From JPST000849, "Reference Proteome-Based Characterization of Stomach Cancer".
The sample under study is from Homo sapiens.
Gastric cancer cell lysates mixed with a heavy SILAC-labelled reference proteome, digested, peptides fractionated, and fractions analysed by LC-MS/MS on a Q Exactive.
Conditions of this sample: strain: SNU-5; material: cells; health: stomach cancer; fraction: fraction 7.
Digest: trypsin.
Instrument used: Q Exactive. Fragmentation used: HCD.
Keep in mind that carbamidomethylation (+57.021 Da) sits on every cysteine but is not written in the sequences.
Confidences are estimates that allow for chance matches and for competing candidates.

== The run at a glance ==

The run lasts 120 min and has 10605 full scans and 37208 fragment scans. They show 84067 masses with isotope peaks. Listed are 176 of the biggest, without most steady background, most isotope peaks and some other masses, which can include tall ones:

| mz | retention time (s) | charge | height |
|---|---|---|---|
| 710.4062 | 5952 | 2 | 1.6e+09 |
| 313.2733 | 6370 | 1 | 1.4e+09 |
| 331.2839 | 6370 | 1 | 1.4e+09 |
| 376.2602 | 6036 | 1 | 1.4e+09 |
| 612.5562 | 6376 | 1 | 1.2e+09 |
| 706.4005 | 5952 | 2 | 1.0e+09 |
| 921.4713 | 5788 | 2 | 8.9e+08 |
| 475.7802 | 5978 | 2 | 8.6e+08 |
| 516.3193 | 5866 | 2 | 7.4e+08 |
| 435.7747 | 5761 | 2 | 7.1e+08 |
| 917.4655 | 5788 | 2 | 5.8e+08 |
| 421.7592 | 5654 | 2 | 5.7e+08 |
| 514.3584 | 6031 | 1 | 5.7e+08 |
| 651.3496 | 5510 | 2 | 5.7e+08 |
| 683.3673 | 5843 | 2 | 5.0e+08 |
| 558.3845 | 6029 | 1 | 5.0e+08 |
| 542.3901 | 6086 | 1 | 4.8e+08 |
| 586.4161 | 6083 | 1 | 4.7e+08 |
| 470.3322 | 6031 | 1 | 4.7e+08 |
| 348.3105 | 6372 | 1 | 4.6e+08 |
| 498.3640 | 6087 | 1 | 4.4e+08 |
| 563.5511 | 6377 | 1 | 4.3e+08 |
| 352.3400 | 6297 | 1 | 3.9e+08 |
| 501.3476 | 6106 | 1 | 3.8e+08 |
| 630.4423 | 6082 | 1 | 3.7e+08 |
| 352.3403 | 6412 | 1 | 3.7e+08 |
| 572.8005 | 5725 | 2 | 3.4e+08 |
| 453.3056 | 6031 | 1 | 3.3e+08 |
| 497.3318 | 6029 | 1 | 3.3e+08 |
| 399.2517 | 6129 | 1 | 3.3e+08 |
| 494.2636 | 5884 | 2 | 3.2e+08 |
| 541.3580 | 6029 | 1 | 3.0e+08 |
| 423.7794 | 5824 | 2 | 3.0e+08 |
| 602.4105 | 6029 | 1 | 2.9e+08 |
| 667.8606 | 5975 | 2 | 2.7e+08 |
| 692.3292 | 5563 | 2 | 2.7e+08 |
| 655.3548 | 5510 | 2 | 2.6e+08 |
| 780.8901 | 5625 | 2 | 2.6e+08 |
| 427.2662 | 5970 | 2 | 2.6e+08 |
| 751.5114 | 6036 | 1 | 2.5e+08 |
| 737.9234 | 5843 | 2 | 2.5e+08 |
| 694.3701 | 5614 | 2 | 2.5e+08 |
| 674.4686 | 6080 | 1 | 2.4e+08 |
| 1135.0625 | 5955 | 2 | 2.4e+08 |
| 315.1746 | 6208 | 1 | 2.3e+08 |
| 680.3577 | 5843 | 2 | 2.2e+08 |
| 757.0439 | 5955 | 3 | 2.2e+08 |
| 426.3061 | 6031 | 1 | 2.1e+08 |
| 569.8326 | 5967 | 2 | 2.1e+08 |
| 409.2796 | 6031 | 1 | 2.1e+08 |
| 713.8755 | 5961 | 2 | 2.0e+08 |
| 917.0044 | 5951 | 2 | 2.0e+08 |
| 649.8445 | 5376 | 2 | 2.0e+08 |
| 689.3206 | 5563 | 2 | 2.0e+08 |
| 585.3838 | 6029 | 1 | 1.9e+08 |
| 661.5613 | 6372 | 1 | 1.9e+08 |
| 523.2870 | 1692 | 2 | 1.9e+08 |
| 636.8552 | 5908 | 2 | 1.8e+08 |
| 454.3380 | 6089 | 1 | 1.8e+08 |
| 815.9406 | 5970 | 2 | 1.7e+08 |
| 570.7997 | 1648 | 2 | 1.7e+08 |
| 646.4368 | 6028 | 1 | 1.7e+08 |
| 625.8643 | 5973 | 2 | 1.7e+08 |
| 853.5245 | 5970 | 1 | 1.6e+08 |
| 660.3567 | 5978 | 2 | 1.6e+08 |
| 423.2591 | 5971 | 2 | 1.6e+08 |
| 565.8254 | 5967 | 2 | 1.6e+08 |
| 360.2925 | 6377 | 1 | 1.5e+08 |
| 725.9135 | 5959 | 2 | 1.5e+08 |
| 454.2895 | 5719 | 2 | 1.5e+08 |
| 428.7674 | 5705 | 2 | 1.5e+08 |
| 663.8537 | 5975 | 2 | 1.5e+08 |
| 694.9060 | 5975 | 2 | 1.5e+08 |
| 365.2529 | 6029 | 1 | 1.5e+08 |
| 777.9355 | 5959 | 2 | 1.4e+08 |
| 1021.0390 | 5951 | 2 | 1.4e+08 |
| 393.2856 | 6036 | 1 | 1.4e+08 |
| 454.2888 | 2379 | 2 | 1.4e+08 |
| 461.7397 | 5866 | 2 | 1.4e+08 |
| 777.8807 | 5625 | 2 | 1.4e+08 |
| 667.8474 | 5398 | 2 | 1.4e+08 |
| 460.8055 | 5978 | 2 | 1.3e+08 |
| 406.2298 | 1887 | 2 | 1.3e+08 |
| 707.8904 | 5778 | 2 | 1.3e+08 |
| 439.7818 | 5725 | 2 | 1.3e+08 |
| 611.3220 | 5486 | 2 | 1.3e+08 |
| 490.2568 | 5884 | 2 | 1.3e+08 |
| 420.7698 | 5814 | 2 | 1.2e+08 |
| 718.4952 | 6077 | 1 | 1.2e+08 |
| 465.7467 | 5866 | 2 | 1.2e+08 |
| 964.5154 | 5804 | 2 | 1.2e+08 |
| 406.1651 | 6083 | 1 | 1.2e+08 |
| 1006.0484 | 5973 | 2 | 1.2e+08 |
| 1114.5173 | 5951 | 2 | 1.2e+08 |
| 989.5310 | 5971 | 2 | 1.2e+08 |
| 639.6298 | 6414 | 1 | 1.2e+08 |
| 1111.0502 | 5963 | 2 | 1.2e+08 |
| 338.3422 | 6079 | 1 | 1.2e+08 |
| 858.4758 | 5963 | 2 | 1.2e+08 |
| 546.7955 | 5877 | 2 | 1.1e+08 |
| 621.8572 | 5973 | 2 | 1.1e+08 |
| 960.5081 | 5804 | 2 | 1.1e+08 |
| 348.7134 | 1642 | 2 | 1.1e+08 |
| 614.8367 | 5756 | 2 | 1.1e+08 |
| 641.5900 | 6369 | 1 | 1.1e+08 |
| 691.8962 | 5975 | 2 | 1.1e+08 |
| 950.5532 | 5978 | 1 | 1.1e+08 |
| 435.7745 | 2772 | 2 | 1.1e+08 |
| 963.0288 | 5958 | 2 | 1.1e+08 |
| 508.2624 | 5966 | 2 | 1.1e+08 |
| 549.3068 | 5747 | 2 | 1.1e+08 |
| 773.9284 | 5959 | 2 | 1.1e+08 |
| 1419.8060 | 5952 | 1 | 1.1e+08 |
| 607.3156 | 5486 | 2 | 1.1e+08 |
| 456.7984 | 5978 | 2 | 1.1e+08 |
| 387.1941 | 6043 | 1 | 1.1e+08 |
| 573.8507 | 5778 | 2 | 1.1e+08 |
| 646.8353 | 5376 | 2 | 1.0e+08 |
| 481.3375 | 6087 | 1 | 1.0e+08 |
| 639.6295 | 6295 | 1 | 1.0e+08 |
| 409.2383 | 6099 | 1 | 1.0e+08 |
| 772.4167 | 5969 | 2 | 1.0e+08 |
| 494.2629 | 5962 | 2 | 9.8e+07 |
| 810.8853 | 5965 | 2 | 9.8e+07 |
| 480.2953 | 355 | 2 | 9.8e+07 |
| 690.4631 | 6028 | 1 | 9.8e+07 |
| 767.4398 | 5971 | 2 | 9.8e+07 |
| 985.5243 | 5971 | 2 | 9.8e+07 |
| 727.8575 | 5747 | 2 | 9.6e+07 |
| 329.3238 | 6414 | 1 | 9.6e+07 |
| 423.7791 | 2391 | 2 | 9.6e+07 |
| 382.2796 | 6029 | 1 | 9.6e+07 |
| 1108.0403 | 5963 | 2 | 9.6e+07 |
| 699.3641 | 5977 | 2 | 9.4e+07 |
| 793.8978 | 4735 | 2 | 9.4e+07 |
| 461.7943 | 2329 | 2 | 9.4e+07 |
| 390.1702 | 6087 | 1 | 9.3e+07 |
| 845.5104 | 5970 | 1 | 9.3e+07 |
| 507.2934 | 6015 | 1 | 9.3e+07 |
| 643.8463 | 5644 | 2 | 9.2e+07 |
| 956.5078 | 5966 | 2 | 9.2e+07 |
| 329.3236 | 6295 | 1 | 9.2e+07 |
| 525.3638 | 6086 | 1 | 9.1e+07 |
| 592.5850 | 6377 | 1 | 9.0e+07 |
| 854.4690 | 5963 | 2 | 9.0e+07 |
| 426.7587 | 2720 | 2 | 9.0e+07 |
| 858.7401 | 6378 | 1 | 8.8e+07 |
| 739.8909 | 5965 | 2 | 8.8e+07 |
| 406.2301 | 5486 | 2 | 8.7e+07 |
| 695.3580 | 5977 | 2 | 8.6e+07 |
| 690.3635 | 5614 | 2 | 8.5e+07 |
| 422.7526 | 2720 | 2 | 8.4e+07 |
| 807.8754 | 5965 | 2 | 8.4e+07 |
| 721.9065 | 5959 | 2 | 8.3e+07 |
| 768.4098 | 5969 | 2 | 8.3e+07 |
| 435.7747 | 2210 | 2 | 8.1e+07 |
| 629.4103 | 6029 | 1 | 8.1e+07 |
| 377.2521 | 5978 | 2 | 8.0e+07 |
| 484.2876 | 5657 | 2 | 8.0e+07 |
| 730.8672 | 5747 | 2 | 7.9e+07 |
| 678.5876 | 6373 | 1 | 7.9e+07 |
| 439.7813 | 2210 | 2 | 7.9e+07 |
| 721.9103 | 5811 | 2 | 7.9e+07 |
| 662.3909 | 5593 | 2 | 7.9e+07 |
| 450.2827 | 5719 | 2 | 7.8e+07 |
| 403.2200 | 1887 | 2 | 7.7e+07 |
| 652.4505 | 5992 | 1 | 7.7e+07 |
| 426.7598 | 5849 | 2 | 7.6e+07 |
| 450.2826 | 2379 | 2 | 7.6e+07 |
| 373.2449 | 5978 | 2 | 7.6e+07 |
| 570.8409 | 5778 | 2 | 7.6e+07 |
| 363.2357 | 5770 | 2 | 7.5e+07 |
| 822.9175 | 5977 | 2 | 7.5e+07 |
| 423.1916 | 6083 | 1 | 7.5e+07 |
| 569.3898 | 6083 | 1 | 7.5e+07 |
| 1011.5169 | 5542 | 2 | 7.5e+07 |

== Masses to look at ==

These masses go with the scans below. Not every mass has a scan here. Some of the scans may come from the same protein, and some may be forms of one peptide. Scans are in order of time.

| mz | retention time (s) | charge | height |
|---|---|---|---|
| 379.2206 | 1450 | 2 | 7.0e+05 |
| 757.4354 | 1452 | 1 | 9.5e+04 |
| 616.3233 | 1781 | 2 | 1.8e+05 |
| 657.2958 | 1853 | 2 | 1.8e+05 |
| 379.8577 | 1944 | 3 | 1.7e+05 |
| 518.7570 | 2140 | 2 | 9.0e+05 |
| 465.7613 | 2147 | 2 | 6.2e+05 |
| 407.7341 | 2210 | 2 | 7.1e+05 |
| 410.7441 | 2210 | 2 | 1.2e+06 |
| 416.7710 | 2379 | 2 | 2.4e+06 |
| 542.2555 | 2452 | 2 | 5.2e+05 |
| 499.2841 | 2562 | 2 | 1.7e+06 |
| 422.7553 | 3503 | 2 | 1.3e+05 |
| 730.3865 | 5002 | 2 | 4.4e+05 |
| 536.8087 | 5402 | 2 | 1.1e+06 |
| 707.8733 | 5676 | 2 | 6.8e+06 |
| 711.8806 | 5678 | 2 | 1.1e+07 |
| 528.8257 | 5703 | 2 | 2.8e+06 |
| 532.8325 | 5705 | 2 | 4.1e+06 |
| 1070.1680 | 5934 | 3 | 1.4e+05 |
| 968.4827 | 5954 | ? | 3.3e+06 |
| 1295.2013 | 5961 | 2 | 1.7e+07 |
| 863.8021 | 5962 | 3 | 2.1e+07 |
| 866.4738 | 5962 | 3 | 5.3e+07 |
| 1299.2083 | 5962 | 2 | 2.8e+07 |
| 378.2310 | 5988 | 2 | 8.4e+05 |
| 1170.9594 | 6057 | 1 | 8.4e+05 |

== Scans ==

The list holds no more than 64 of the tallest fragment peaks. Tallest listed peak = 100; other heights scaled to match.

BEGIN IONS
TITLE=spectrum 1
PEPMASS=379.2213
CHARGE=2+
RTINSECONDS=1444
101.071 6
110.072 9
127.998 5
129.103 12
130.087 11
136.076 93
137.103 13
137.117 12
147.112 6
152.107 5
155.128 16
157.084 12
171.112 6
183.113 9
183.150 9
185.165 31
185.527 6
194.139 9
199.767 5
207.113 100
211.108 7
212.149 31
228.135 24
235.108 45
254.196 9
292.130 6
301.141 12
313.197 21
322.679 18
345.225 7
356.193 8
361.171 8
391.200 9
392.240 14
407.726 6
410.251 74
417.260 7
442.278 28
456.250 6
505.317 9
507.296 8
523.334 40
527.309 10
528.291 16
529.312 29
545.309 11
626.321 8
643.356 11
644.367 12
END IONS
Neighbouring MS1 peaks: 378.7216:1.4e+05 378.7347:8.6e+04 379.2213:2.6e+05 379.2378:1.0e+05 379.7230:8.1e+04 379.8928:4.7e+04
Ions assigned:
y1 +K(+8) 155.128
y2 +G 212.149
y3 +T 313.197
y4 +P 410.251
y5 +L 523.334
b2 +AY 235.108
y1-H2O 137.117
y2-H2O 194.139
y4-H2O 392.240
a2 207.113
Y immonium 136.076
First choice: AYLPTGK(+8) - 0.99
Protein: Ubiquitin-like-conjugating enzyme ATG3 (ATG3, Q9NT62)

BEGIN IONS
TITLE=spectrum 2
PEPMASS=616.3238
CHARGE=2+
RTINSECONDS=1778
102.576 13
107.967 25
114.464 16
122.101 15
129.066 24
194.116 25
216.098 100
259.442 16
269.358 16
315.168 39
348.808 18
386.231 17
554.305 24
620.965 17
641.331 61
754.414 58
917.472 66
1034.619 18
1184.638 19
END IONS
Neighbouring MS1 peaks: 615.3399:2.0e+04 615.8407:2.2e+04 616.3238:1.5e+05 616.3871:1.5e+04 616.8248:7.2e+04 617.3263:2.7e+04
Ions assigned:
y6 554.305
y7 +S 641.331
y8 +I 754.414
y9 +Y 917.472
b2 +TN 216.098
b3 +V 315.168
internal-AG 129.066
First choice: TNVYISSSAGAR(+6) - 0.90
Protein: Sortilin-related receptor (SORL1, Q92673)

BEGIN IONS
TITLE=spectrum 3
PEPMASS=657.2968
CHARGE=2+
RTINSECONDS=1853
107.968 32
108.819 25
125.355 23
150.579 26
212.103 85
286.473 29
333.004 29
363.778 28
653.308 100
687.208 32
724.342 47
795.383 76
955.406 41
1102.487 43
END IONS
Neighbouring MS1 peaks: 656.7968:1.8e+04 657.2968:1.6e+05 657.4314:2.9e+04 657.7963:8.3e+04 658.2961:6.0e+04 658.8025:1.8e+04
Ions assigned:
y5 653.308
y6 +A 724.342
y7 +A 795.383
y8 +C 955.406
y9 +F 1102.487
b2 +PN 212.103
First choice: PNFCAAPNCTR(+6) - 0.99
Protein: 52 kDa repressor of the inhibitor of the protein kinase (THAP12, O43422)

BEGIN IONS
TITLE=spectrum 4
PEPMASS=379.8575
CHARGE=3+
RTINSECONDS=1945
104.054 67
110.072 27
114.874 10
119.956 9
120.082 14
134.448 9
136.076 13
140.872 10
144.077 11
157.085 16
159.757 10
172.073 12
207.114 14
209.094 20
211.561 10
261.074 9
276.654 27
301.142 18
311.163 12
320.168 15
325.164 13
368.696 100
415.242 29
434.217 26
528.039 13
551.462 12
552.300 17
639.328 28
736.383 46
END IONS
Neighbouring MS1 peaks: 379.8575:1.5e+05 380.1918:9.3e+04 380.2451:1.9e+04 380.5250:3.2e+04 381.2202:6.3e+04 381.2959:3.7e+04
Ions assigned:
y3 +FSR(+6) 415.242
y4 +H 552.300
y4(2+) 276.654
y5 +S 639.328
y5(2+) 320.168
y6 +P 736.383
y6(2+) 368.696
y7(2+) +M 434.217
b2 +NG 172.073
y5-H2O(2+) 311.163
a2 144.077
M immonium 104.054
H immonium 110.072
F immonium 120.082
First choice: NGVMPSHFSR(+6) - 0.99
Protein: Small ribosomal subunit protein eS19 (RPS19, P39019)

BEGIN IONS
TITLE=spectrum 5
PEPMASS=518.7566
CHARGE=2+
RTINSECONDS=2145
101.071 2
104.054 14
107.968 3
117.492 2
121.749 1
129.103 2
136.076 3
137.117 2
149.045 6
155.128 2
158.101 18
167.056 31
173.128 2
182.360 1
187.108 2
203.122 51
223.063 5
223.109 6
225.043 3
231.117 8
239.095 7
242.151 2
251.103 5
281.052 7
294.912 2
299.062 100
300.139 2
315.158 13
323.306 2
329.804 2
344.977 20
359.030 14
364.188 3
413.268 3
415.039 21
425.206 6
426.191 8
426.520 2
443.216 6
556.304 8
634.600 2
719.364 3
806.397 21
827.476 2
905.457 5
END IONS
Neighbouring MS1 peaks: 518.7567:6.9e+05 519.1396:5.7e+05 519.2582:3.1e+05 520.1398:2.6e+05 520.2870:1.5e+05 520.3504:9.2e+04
Ions assigned:
y1 +K(+8) 155.128
y2 +C 315.158
y3 +Q 443.216
y4 +I 556.304
y5 +Y 719.364
y6 +S 806.397
y7 +V 905.457
b2 +MV 231.117
y1-H2O 137.117
y3-H2O 425.206
y3-NH3 426.191
b3-H2O 300.139
a2 203.122
internal-SYI 364.188
Q immonium 101.071
M immonium 104.054
Y immonium 136.076
First choice: MVSYIQCK(+8) - 0.99
Protein: Ubiquitin carboxyl-terminal hydrolase 7 (USP7, Q93009)

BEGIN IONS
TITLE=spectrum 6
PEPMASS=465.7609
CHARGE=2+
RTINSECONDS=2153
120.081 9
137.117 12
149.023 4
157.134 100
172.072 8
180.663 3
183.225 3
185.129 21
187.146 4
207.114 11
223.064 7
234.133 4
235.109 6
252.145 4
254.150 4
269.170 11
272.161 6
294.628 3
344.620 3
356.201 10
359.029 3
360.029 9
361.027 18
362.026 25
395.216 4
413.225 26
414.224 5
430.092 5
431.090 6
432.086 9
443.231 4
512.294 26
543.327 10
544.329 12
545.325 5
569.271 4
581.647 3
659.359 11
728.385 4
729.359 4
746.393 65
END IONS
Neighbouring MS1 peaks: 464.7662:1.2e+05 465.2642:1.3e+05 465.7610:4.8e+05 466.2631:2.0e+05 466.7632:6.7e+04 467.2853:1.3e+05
Ions assigned:
y2 +NK(+8) 269.170
y3 +S 356.201
y4 +G 413.225
y4(2+) 207.114
y5 +V 512.294
y6 +F 659.359
y7 +S 746.393
b2 +AI 185.129
b3 +S 272.161
y1-H2O 137.117
y2-NH3 252.145
y4-H2O 395.216
y7-H2O 728.385
y7-NH3 729.359
b3-H2O 254.150
a2 157.134
internal-SF 235.109
F immonium 120.081
First choice: AISFVGSNK(+8) - 0.99
Protein: Methylmalonate-semialdehyde/malonate-semialdehyde dehydrogenase [acylating], mitochondrial (ALDH6A1, Q02252)

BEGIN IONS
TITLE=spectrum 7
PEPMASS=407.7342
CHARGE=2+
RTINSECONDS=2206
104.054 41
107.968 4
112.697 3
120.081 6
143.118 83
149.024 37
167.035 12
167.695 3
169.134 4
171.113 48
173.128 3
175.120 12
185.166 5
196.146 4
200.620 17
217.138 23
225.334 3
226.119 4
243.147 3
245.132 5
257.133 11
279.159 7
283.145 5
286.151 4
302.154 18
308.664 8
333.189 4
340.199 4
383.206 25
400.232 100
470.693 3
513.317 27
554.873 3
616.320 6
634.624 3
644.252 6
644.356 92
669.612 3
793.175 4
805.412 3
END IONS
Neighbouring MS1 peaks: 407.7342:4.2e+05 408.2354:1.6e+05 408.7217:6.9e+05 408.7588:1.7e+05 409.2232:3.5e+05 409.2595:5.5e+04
Ions assigned:
y1 +R 175.120
y4 +PGA 400.232
y4(2+) 200.620
y5 +L 513.317
y6 +M 644.356
b2 +AV 171.113
b3 +M 302.154
y3-NH3 286.151
y4-NH3 383.206
a2 143.118
internal-ML-CO 217.138
internal-PGA 226.119
internal-ML 245.132
M immonium 104.054
First choice: AVMLPGAR - 0.90
Protein: 5'-3' exoribonuclease 2 (XRN2, Q9H0D6)

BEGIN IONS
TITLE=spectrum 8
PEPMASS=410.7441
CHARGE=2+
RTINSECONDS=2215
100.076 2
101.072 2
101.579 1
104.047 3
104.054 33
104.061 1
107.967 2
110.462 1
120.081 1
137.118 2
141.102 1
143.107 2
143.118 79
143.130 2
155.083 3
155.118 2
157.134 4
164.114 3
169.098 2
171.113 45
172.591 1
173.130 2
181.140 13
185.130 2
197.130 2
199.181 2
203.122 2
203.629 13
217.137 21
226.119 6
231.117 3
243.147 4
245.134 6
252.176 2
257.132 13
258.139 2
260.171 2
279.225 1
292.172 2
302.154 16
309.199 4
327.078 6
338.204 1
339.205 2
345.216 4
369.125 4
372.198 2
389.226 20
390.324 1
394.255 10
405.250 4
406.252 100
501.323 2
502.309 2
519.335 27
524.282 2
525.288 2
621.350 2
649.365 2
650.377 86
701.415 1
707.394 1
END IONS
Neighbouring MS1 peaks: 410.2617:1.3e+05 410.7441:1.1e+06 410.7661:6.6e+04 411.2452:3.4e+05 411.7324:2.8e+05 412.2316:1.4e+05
Against scan 7, this peptide measures about 6.02 Da heavier. Shared peaks include that scan's b2 and b3. Moved by the same mass, divided by the ion's charge: that scan's y1 to 181.140, y4 to 406.252, y4(2+) to 203.629, y5 to 519.335, y6 to 650.377.
Ions assigned:
y1 +R(+6) 181.140
y2 +A 252.176
y3 +G 309.199
y4 +P 406.252
y4(2+) 203.629
y5 +L 519.335
y5(2+) 260.171
y6 +M 650.377
b2 +AV 171.113
b3 +M 302.154
y1-NH3 164.114
y3-NH3 292.172
y4-NH3 389.226
y5-NH3 502.309
a2 143.118
internal-PG 155.083
internal-VM-CO 203.122
internal-ML-CO 217.137
internal-PGA 226.119
internal-VM 231.117
internal-ML 245.134
internal-LPGA 339.205
M immonium 104.054
First choice: AVMLPGAR(+6) - 0.99
Protein: 5'-3' exoribonuclease 2 (XRN2, Q9H0D6)

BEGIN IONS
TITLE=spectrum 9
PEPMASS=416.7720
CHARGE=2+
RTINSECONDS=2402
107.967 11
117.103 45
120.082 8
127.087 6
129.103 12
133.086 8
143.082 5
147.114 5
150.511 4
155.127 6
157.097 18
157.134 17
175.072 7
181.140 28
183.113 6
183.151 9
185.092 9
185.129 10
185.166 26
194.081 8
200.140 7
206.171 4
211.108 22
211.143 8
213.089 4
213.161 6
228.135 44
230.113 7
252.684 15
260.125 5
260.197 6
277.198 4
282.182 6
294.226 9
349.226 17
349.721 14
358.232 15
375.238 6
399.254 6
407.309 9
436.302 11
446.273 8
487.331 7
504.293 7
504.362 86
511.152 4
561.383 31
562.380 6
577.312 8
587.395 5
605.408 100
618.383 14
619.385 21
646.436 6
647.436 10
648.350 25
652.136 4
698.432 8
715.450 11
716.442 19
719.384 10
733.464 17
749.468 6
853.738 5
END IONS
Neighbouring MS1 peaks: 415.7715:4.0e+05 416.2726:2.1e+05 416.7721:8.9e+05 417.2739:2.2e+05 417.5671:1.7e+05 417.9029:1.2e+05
Ions assigned:
y1 +R(+6) 181.140
y2 +L 294.226
y3 +L 407.309
y4 +P 504.362
y4(2+) 252.684
y5 +T 605.408
y6 +Q 733.464
b2 +VQ 228.135
y2-NH3 277.198
y4-NH3 487.331
y5-H2O 587.395
y6-H2O 715.450
y6-NH3 716.442
y6-H2O(2+) 358.232
b2-NH3 211.108
a2 200.140
internal-PL-CO 183.151
internal-PL 211.143
internal-QT 230.113
First choice: VQTPLLR(+6) - 0.99
Protein: Septin-9 (SEPTIN9, Q9UHD8)

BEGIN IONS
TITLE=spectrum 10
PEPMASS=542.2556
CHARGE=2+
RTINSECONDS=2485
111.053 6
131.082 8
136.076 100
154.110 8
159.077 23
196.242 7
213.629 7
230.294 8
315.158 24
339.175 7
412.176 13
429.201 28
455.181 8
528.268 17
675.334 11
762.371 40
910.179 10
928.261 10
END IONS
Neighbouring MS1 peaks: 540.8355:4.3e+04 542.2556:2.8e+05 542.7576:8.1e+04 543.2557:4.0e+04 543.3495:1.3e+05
Ions assigned:
y2 +CK(+8) 315.158
y3 +N 429.201
y4 +V 528.268
y5 +F 675.334
y6 +S 762.371
b2 +TG 159.077
y3-NH3 412.176
a2 131.082
Y immonium 136.076
First choice: TGYSFVNCK(+8) - 0.99
Protein: Elongation factor Ts, mitochondrial (TSFM, P43897)

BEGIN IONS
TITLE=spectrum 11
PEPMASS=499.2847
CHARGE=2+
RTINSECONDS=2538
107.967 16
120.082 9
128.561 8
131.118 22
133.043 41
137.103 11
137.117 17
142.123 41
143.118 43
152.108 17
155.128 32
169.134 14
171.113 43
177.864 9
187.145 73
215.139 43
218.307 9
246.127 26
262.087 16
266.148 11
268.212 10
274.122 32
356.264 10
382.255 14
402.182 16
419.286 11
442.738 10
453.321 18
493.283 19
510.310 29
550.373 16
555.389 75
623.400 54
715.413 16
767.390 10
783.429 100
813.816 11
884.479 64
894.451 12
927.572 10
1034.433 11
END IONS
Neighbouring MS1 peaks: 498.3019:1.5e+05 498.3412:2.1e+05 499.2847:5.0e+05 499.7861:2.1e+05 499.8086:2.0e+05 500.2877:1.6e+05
Ions assigned:
y1 +K(+8) 155.128
y2 +L 268.212
y3 +N 382.255
y4 +Q 510.310
y5 +L 623.400
y6 +C 783.429
y7 +T 884.479
y7(2+) 442.738
b2 +LT 215.139
y1-H2O 137.117
y4-NH3 493.283
a2 187.145
internal-CL-CO 246.127
internal-TC 262.087
internal-CL 274.122
internal-CLQ 402.182
C(cam) immonium 133.043
First choice: LTCLQNLK(+8) - 0.99
Protein: Complement decay-accelerating factor (CD55, P08174)

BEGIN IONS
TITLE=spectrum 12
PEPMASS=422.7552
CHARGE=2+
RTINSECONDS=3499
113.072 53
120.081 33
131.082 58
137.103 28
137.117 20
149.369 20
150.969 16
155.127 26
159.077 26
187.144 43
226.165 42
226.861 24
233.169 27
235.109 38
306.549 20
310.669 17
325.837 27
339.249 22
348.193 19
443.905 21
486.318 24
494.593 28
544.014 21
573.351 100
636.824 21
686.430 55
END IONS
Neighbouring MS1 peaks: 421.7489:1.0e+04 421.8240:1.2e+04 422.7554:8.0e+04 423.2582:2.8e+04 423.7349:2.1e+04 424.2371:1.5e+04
Ions assigned:
y1 +K(+8) 155.127
y2 +A 226.165
y3 +I 339.249
y4 +F 486.318
y5 +S 573.351
y6 +L 686.430
b2 +GT 159.077
y1-H2O 137.117
a2 131.082
internal-SF 235.109
internal-LSF 348.193
F immonium 120.081
First choice: GTLSFIAK(+8) - 0.99
Protein: AP-3 complex subunit delta-1 (AP3D1, O14617)

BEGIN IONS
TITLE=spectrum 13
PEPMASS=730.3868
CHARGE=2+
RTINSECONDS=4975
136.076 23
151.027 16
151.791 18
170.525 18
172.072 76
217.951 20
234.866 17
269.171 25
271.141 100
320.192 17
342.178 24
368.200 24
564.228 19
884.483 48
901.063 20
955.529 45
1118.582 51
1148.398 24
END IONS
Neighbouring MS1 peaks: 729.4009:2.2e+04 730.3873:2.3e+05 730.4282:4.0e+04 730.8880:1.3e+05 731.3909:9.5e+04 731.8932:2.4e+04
Ions assigned:
y2 +NK(+8) 269.171
y9 884.483
y10 +A 955.529
y11 +Y 1118.582
b2 +GN 172.072
b3 +V 271.141
b4 +A 342.178
Y immonium 136.076
First choice: GNVAYATSTGGIVNK(+8) - 0.90
Protein: Isoaspartyl peptidase/L-asparaginase (ASRGL1, Q7L266)

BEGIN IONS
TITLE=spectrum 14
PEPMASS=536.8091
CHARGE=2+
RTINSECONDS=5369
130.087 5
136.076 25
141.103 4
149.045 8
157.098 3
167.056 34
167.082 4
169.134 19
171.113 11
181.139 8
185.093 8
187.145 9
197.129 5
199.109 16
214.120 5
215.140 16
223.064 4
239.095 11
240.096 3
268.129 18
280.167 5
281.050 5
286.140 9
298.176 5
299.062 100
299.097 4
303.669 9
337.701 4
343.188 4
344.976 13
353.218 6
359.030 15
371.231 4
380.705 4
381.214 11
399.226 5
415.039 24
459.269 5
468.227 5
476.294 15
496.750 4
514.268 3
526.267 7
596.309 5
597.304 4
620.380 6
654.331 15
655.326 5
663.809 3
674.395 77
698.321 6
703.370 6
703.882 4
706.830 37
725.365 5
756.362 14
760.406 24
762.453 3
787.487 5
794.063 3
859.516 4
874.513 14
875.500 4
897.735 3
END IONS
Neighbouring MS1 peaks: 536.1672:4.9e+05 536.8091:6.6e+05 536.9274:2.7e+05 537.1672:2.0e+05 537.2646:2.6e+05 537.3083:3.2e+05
Ions assigned:
y1 +R(+6) 181.139
y4 +PPT 476.294
y6 +PT 674.395
y6(2+) 337.701
y7 +L 787.487
y8 +S 874.513
b2 +TP 199.109
b3 +S 286.140
b4 +L 399.226
y4-NH3 459.269
y5-H2O(2+) 280.167
b3-H2O 268.129
b4-H2O 381.214
a2 171.113
a4 371.231
internal-PSL 298.176
First choice: TPSLPTPPTR(+6) - 0.99
Protein: Microtubule-associated protein tau (MAPT, P10636)

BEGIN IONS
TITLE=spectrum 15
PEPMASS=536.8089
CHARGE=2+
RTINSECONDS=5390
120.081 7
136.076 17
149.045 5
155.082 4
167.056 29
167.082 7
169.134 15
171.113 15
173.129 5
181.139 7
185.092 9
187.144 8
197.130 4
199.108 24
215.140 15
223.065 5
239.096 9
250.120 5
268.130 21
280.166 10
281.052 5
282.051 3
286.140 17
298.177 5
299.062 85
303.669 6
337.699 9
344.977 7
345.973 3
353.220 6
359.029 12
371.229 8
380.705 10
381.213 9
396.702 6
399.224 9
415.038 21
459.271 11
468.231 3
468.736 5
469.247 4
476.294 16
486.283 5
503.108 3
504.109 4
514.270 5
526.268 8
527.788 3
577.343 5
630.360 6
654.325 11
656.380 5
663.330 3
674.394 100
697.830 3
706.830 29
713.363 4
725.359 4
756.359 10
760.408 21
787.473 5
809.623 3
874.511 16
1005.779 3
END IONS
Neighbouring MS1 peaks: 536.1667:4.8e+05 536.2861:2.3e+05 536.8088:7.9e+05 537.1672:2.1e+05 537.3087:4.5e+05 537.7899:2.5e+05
Same precursor as scan 14 and at about the same time. The peaks in common include scan 14's b3, b4, y1, y4, y6, y6(2+), y7 and y8.
Ions assigned:
y1 +R(+6) 181.139
y4 +PPT 476.294
y5 +T 577.343
y6 +P 674.394
y6(2+) 337.699
y7 +L 787.473
y8 +S 874.511
y9(2+) +P 486.283
b2 +TP 199.108
b3 +S 286.140
b4 +L 399.224
y4-NH3 459.271
y5-H2O(2+) 280.166
y6-H2O 656.380
b3-H2O 268.130
b4-H2O 381.213
a2 171.113
a4 371.229
internal-PSL 298.177
First choice: TPSLPTPPTR(+6) - 0.99
Protein: Microtubule-associated protein tau (MAPT, P10636)

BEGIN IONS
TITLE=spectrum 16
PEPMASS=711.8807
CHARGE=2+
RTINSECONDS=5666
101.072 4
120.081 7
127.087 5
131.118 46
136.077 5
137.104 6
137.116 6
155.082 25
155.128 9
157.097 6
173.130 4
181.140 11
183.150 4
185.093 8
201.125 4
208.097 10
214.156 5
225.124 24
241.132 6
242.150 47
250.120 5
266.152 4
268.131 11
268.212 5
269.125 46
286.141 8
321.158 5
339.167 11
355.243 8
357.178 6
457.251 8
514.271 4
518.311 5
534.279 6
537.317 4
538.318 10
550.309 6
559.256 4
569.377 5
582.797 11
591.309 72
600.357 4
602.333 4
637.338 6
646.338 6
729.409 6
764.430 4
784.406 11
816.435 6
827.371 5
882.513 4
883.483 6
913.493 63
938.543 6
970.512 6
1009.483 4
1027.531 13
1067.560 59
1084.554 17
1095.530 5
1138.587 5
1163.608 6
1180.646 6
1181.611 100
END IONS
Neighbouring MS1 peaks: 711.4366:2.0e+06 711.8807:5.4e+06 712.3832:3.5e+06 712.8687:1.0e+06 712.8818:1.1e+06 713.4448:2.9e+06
Ions assigned:
y1 +K(+8) 155.128
y2 +L 268.212
y3 +S 355.243
y5 +TL 569.377
y6 +C 729.409
y7 +S 816.435
y8 +P 913.493
y8(2+) 457.251
y9 +N 1027.531
y9(2+) 514.271
y10 +G 1084.554
y11 +P 1181.611
y11(2+) 591.309
b2 +IQ 242.150
y1-H2O 137.116
y11-H2O 1163.608
y11-NH3(2+) 582.797
y12-H2O(2+) 646.338
b2-NH3 225.124
a2 214.156
internal-PG-CO 127.087
internal-PG 155.082
internal-PS-CO 157.097
internal-LS-CO 173.130
internal-PS 185.093
internal-LS 201.125
internal-PGN 269.125
internal-PSCTL 559.256
Q immonium 101.072
First choice: IQPGNPSCTLSLK(+8) - 0.99
Protein: a variant or close relative of AP-1 complex subunit beta-1 (AP1B1, Q10567)

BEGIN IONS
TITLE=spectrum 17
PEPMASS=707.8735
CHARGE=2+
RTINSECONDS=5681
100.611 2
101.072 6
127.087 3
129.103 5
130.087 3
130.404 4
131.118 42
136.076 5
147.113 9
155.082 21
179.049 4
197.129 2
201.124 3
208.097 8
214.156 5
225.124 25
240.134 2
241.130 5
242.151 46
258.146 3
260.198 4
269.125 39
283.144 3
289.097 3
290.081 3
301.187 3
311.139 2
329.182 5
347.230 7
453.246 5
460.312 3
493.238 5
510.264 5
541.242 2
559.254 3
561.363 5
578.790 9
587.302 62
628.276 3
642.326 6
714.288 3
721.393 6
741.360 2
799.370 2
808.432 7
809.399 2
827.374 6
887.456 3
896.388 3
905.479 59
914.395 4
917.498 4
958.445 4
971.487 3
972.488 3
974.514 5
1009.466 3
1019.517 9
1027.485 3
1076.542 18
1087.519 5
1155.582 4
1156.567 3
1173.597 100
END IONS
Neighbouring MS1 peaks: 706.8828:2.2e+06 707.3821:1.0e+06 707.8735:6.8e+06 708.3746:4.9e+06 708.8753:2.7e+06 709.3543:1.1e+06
Against scan 16, this peptide measures about 8.01 Da lighter. Recurring here: scan 16's b2. Moved by the same mass: scan 16's y1 to 147.113, y2 to 260.198, y3 to 347.230, y5 to 561.363, y6 to 721.393.
Ions assigned:
y1 +K 147.113
y2 +L 260.198
y3 +S 347.230
y4 +L 460.312
y5 +T 561.363
y6 +C 721.393
y7 +S 808.432
y8 +P 905.479
y8(2+) 453.246
y9 +N 1019.517
y10 +G 1076.542
y11 +P 1173.597
y11(2+) 587.302
b2 +IQ 242.151
b5 +PGN 510.264
y1-H2O 129.103
y1-NH3 130.087
y11-H2O 1155.582
y11-NH3 1156.567
y11-NH3(2+) 578.790
y12-H2O(2+) 642.326
b2-NH3 225.124
b5-NH3 493.238
a2 214.156
internal-PG-CO 127.087
internal-PG 155.082
internal-LS 201.124
internal-PGN 269.125
internal-PSCTL 559.254
Q immonium 101.072
First choice: IQPGNPSCTLSLK - 0.99
Protein: a variant or close relative of AP-1 complex subunit beta-1 (AP1B1, Q10567)

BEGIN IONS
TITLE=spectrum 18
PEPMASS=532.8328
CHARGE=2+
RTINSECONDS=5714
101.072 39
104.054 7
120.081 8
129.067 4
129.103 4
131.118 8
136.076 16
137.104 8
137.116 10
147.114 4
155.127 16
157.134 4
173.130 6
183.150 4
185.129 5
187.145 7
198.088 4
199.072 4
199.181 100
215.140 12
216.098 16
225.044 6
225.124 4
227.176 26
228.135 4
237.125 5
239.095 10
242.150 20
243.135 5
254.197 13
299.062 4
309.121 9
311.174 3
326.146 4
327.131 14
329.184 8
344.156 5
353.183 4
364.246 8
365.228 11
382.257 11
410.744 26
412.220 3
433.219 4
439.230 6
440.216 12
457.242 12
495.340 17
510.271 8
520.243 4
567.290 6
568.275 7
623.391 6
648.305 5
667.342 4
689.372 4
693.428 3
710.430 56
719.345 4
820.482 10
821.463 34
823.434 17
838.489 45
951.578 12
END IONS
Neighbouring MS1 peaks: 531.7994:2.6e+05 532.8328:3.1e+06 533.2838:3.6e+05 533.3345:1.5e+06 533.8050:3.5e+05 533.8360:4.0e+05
Ions assigned:
y1 +K(+8) 155.127
y2 +V 254.197
y3 +Q 382.257
y4 +L 495.340
y6 +SQ 710.430
y7 +Q 838.489
y8 +L 951.578
b2 +LL 227.176
y1-H2O 137.116
y3-H2O 364.246
y3-NH3 365.228
y7-H2O 820.482
y7-NH3 821.463
y7-H2O(2+) 410.744
a2 199.181
internal-QS-H2O 198.088
internal-QS 216.098
internal-QV 228.135
internal-LQ 242.150
internal-LQS-H2O 311.174
internal-QSQ-H2O 326.146
internal-LQS 329.184
internal-QSQ 344.156
internal-LQSQ 457.242
Q immonium 101.072
First choice: LLQSQLQVK(+8) - 0.99
Protein: Splicing factor 45 (RBM17, Q96I25)

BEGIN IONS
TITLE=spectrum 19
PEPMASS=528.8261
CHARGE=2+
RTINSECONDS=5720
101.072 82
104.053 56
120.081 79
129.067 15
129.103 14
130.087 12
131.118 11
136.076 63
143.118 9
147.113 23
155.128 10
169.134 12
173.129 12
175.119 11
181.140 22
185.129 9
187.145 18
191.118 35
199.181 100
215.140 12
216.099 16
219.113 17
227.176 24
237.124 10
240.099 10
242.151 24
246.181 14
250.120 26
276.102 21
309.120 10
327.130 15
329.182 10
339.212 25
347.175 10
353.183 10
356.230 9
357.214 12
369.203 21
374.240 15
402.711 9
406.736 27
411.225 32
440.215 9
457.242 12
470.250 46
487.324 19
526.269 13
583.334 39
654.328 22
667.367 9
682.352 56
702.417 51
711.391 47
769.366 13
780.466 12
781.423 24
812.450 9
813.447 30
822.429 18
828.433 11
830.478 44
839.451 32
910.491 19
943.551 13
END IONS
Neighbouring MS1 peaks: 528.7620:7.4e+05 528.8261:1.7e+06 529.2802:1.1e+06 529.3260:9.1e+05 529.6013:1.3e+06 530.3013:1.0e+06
Relative to scan 18, this peptide measures about 8.01 Da lighter. Shared peaks include scan 18's b2. Moved by the same mass: scan 18's y1 to 147.113, y2 to 246.181, y3 to 374.240, y4 to 487.324, y6 to 702.417.
Ions assigned:
y1 +K 147.113
y2 +V 246.181
y3 +Q 374.240
y4 +L 487.324
y6 +SQ 702.417
y7 +Q 830.478
y8 +L 943.551
b2 +LL 227.176
y1-H2O 129.103
y1-NH3 130.087
y3-H2O 356.230
y3-NH3 357.214
y7-NH3 813.447
y7-H2O(2+) 406.736
a2 199.181
internal-LQS 329.182
internal-LQSQ 457.242
Q immonium 101.072
First choice: LLQSQLQVK - 0.99
Protein: Splicing factor 45 (RBM17, Q96I25)

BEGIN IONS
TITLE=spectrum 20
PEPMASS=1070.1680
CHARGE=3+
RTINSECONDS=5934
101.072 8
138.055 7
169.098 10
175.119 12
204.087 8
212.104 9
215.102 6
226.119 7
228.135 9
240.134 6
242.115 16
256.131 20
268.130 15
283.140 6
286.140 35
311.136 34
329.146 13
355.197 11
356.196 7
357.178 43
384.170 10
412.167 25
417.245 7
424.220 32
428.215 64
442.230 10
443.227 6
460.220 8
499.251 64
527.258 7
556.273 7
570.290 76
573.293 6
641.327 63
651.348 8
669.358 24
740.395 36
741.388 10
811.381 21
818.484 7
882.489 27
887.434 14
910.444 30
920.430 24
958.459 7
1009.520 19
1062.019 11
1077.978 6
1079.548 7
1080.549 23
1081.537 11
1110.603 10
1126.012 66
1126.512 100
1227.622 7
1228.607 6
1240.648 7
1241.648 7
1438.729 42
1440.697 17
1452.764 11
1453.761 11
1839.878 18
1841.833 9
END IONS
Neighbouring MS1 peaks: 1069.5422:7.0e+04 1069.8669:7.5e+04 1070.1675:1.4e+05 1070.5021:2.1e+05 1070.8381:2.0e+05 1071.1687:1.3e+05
Ions assigned:
y1 +R 175.119
y3 +LE 417.245
y5 +SF 651.348
y6 +C 811.381
y7 +V 910.444
y8 +V 1009.520
y9 +A 1080.549
y10 +F 1227.622
y12 +PN 1438.729
y16(2+) 920.430
y20(2+) 1126.012
b2 +(ac)-AT 215.102
b3 +A 286.140
b4 +A 357.178
b5 +A 428.215
b6 +A 499.251
b7 +A 570.290
b8 +A 641.327
b9 +V 740.395
b10 +M(ox) 887.434
b11 +A 958.459
b3-H2O 268.130
internal-AP 169.098
internal-PN 212.104
internal-PGS 242.115
internal-PPGC 412.167
y20(2+) 13C 1126.512
First choice: (ac)-ATAAAAAAVM(ox)APPGCPGSCPNFAVVCSFLER - 0.99
Protein: Remodeling and spacing factor 1 (RSF1, Q96T23)

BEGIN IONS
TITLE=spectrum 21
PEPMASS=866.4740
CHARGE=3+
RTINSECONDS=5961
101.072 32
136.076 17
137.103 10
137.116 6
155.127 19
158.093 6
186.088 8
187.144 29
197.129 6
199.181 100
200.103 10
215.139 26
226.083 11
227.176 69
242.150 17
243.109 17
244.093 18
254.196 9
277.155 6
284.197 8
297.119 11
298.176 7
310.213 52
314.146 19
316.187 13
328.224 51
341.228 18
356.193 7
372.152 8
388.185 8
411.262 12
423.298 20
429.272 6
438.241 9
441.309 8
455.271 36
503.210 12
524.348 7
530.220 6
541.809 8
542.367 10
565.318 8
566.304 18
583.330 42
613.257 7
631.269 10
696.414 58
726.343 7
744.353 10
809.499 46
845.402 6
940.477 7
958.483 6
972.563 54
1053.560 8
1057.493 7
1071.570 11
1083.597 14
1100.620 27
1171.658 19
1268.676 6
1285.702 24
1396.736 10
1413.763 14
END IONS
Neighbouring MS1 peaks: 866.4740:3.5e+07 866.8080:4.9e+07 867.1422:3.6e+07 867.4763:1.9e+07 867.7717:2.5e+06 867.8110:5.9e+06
Ions assigned:
y1 +K(+8) 155.127
y2 +V 254.196
y3 +S 341.228
y4 +N 455.271
y5 +Q 583.330
y6 +L 696.414
y7 +L 809.499
y8 +Y 972.563
y9 +Q 1100.620
y10 +A 1171.658
y11 +N 1285.702
y12 +Q 1413.763
b2 +II 227.176
b3 +T 328.224
b4 +I 441.309
b10 1071.570
y1-H2O 137.116
y4-NH3 438.241
y5-H2O 565.318
y5-NH3 566.304
y9-NH3 1083.597
y9-H2O(2+) 541.809
y11-NH3 1268.676
y12-NH3 1396.736
b3-H2O 310.213
b4-H2O 423.298
b5-H2O 524.348
b10-H2O 1053.560
a2 199.181
internal-NA-CO 158.093
internal-NA 186.088
internal-IT-CO 187.144
internal-IT-H2O 197.129
internal-AQ 200.103
internal-IT 215.139
internal-QI 242.150
internal-QN 243.109
internal-QD 244.093
internal-YL 277.155
internal-TIT-H2O 298.176
internal-QNA 314.146
internal-TIT 316.187
internal-IQN 356.193
internal-QDQ 372.152
internal-TGTQ 388.185
internal-ITIT 429.272
Q immonium 101.072
Y immonium 136.076
First choice: IITITGTQDQIQNAQYLLQNSVK(+8) - 0.99
Protein: Heterogeneous nuclear ribonucleoprotein K (HNRNPK, P61978)

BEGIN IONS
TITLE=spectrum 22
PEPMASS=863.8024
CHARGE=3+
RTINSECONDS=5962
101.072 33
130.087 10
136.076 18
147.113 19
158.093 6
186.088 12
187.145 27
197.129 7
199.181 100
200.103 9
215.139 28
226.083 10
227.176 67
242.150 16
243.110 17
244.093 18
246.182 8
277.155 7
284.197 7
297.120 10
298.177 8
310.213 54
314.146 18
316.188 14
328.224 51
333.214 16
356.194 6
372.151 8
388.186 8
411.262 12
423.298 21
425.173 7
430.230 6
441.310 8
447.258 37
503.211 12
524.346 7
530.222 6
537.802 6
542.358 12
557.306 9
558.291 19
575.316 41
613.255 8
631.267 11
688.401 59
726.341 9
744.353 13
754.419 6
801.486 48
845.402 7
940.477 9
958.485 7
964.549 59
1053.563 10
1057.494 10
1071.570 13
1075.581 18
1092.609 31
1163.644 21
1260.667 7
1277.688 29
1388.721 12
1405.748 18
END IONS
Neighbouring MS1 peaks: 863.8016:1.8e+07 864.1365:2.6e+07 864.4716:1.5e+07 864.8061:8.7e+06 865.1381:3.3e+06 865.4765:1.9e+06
Against scan 21, this peptide measures about 8.01 Da lighter. Shared peaks include scan 21's b2, b3, b4 and b10. Shifted by that mass: scan 21's y1 to 147.113, y2 to 246.182, y3 to 333.214, y4 to 447.258, y5 to 575.316.
Ions assigned:
y1 +K 147.113
y2 +V 246.182
y3 +S 333.214
y4 +N 447.258
y5 +Q 575.316
y6 +L 688.401
y7 +L 801.486
y8 +Y 964.549
y9 +Q 1092.609
y10 +A 1163.644
y11 +N 1277.688
y12 +Q 1405.748
b2 +II 227.176
b3 +T 328.224
b4 +I 441.310
b5 +T 542.358
b10 1071.570
y1-NH3 130.087
y3-NH3 316.188
y4-NH3 430.230
y5-H2O 557.306
y5-NH3 558.291
y9-NH3 1075.581
y9-H2O(2+) 537.802
y11-NH3 1260.667
y12-NH3 1388.721
b3-H2O 310.213
b4-H2O 423.298
b5-H2O 524.346
b10-H2O 1053.563
a2 199.181
internal-NA-CO 158.093
internal-NA 186.088
internal-IT-CO 187.145
internal-IT-H2O 197.129
internal-AQ 200.103
internal-IT 215.139
internal-QI 242.150
internal-QN 243.110
internal-QD 244.093
internal-YL 277.155
internal-QNA 314.146
internal-IQN 356.194
internal-QDQ 372.151
internal-TGTQ 388.186
Q immonium 101.072
Y immonium 136.076
First choice: IITITGTQDQIQNAQYLLQNSVK - 0.99
Protein: Heterogeneous nuclear ribonucleoprotein K (HNRNPK, P61978)

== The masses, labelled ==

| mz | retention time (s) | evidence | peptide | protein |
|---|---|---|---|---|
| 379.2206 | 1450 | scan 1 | AYLPTGK(+8) | ATG3 |
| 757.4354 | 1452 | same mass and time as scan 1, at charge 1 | AYLPTGK(+8) | ATG3 |
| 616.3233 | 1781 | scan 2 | TNVYISSSAGAR(+6) | SORL1 |
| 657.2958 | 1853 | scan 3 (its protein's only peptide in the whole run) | PNFCAAPNCTR(+6) | THAP12 (rests on one peptide) |
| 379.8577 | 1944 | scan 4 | NGVMPSHFSR(+6) | RPS19 |
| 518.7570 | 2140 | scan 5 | MVSYIQCK(+8) | USP7 |
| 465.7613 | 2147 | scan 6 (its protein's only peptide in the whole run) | AISFVGSNK(+8) | ALDH6A1 (rests on one peptide) |
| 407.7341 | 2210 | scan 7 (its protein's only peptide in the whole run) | AVMLPGAR | XRN2 (rests on one peptide) |
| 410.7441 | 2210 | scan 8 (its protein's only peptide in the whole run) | AVMLPGAR(+6) | XRN2 (rests on one peptide) |
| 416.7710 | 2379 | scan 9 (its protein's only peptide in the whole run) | VQTPLLR(+6) | SEPTIN9 (rests on one peptide) |
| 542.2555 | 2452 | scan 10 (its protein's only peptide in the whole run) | TGYSFVNCK(+8) | TSFM (rests on one peptide) |
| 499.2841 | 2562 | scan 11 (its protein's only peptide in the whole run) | LTCLQNLK(+8) | CD55 (rests on one peptide) |
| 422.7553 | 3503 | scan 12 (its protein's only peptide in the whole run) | GTLSFIAK(+8) | AP3D1 (rests on one peptide) |
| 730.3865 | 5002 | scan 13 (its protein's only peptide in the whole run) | GNVAYATSTGGIVNK(+8) | ASRGL1 (rests on one peptide) |
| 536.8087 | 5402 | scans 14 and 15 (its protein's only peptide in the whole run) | TPSLPTPPTR(+6) | MAPT (rests on one peptide) |
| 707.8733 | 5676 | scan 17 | IQPGNPSCTLSLK | a variant or close relative of AP1B1 |
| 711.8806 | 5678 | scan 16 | IQPGNPSCTLSLK(+8) | a variant or close relative of AP1B1 |
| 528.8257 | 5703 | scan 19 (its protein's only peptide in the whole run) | LLQSQLQVK | RBM17 (rests on one peptide) |
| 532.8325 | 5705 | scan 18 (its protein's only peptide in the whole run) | LLQSQLQVK(+8) | RBM17 (rests on one peptide) |
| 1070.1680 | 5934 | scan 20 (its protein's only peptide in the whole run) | (ac)-ATAAAAAAVM(ox)APPGCPGSCPNFAVVCSFLER | RSF1 (rests on one peptide) |
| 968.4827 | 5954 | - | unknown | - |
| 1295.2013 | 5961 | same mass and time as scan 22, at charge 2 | IITITGTQDQIQNAQYLLQNSVK | HNRNPK |
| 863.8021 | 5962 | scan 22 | IITITGTQDQIQNAQYLLQNSVK | HNRNPK |
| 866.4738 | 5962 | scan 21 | IITITGTQDQIQNAQYLLQNSVK(+8) | HNRNPK |
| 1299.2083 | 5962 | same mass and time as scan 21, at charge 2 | IITITGTQDQIQNAQYLLQNSVK(+8) | HNRNPK |
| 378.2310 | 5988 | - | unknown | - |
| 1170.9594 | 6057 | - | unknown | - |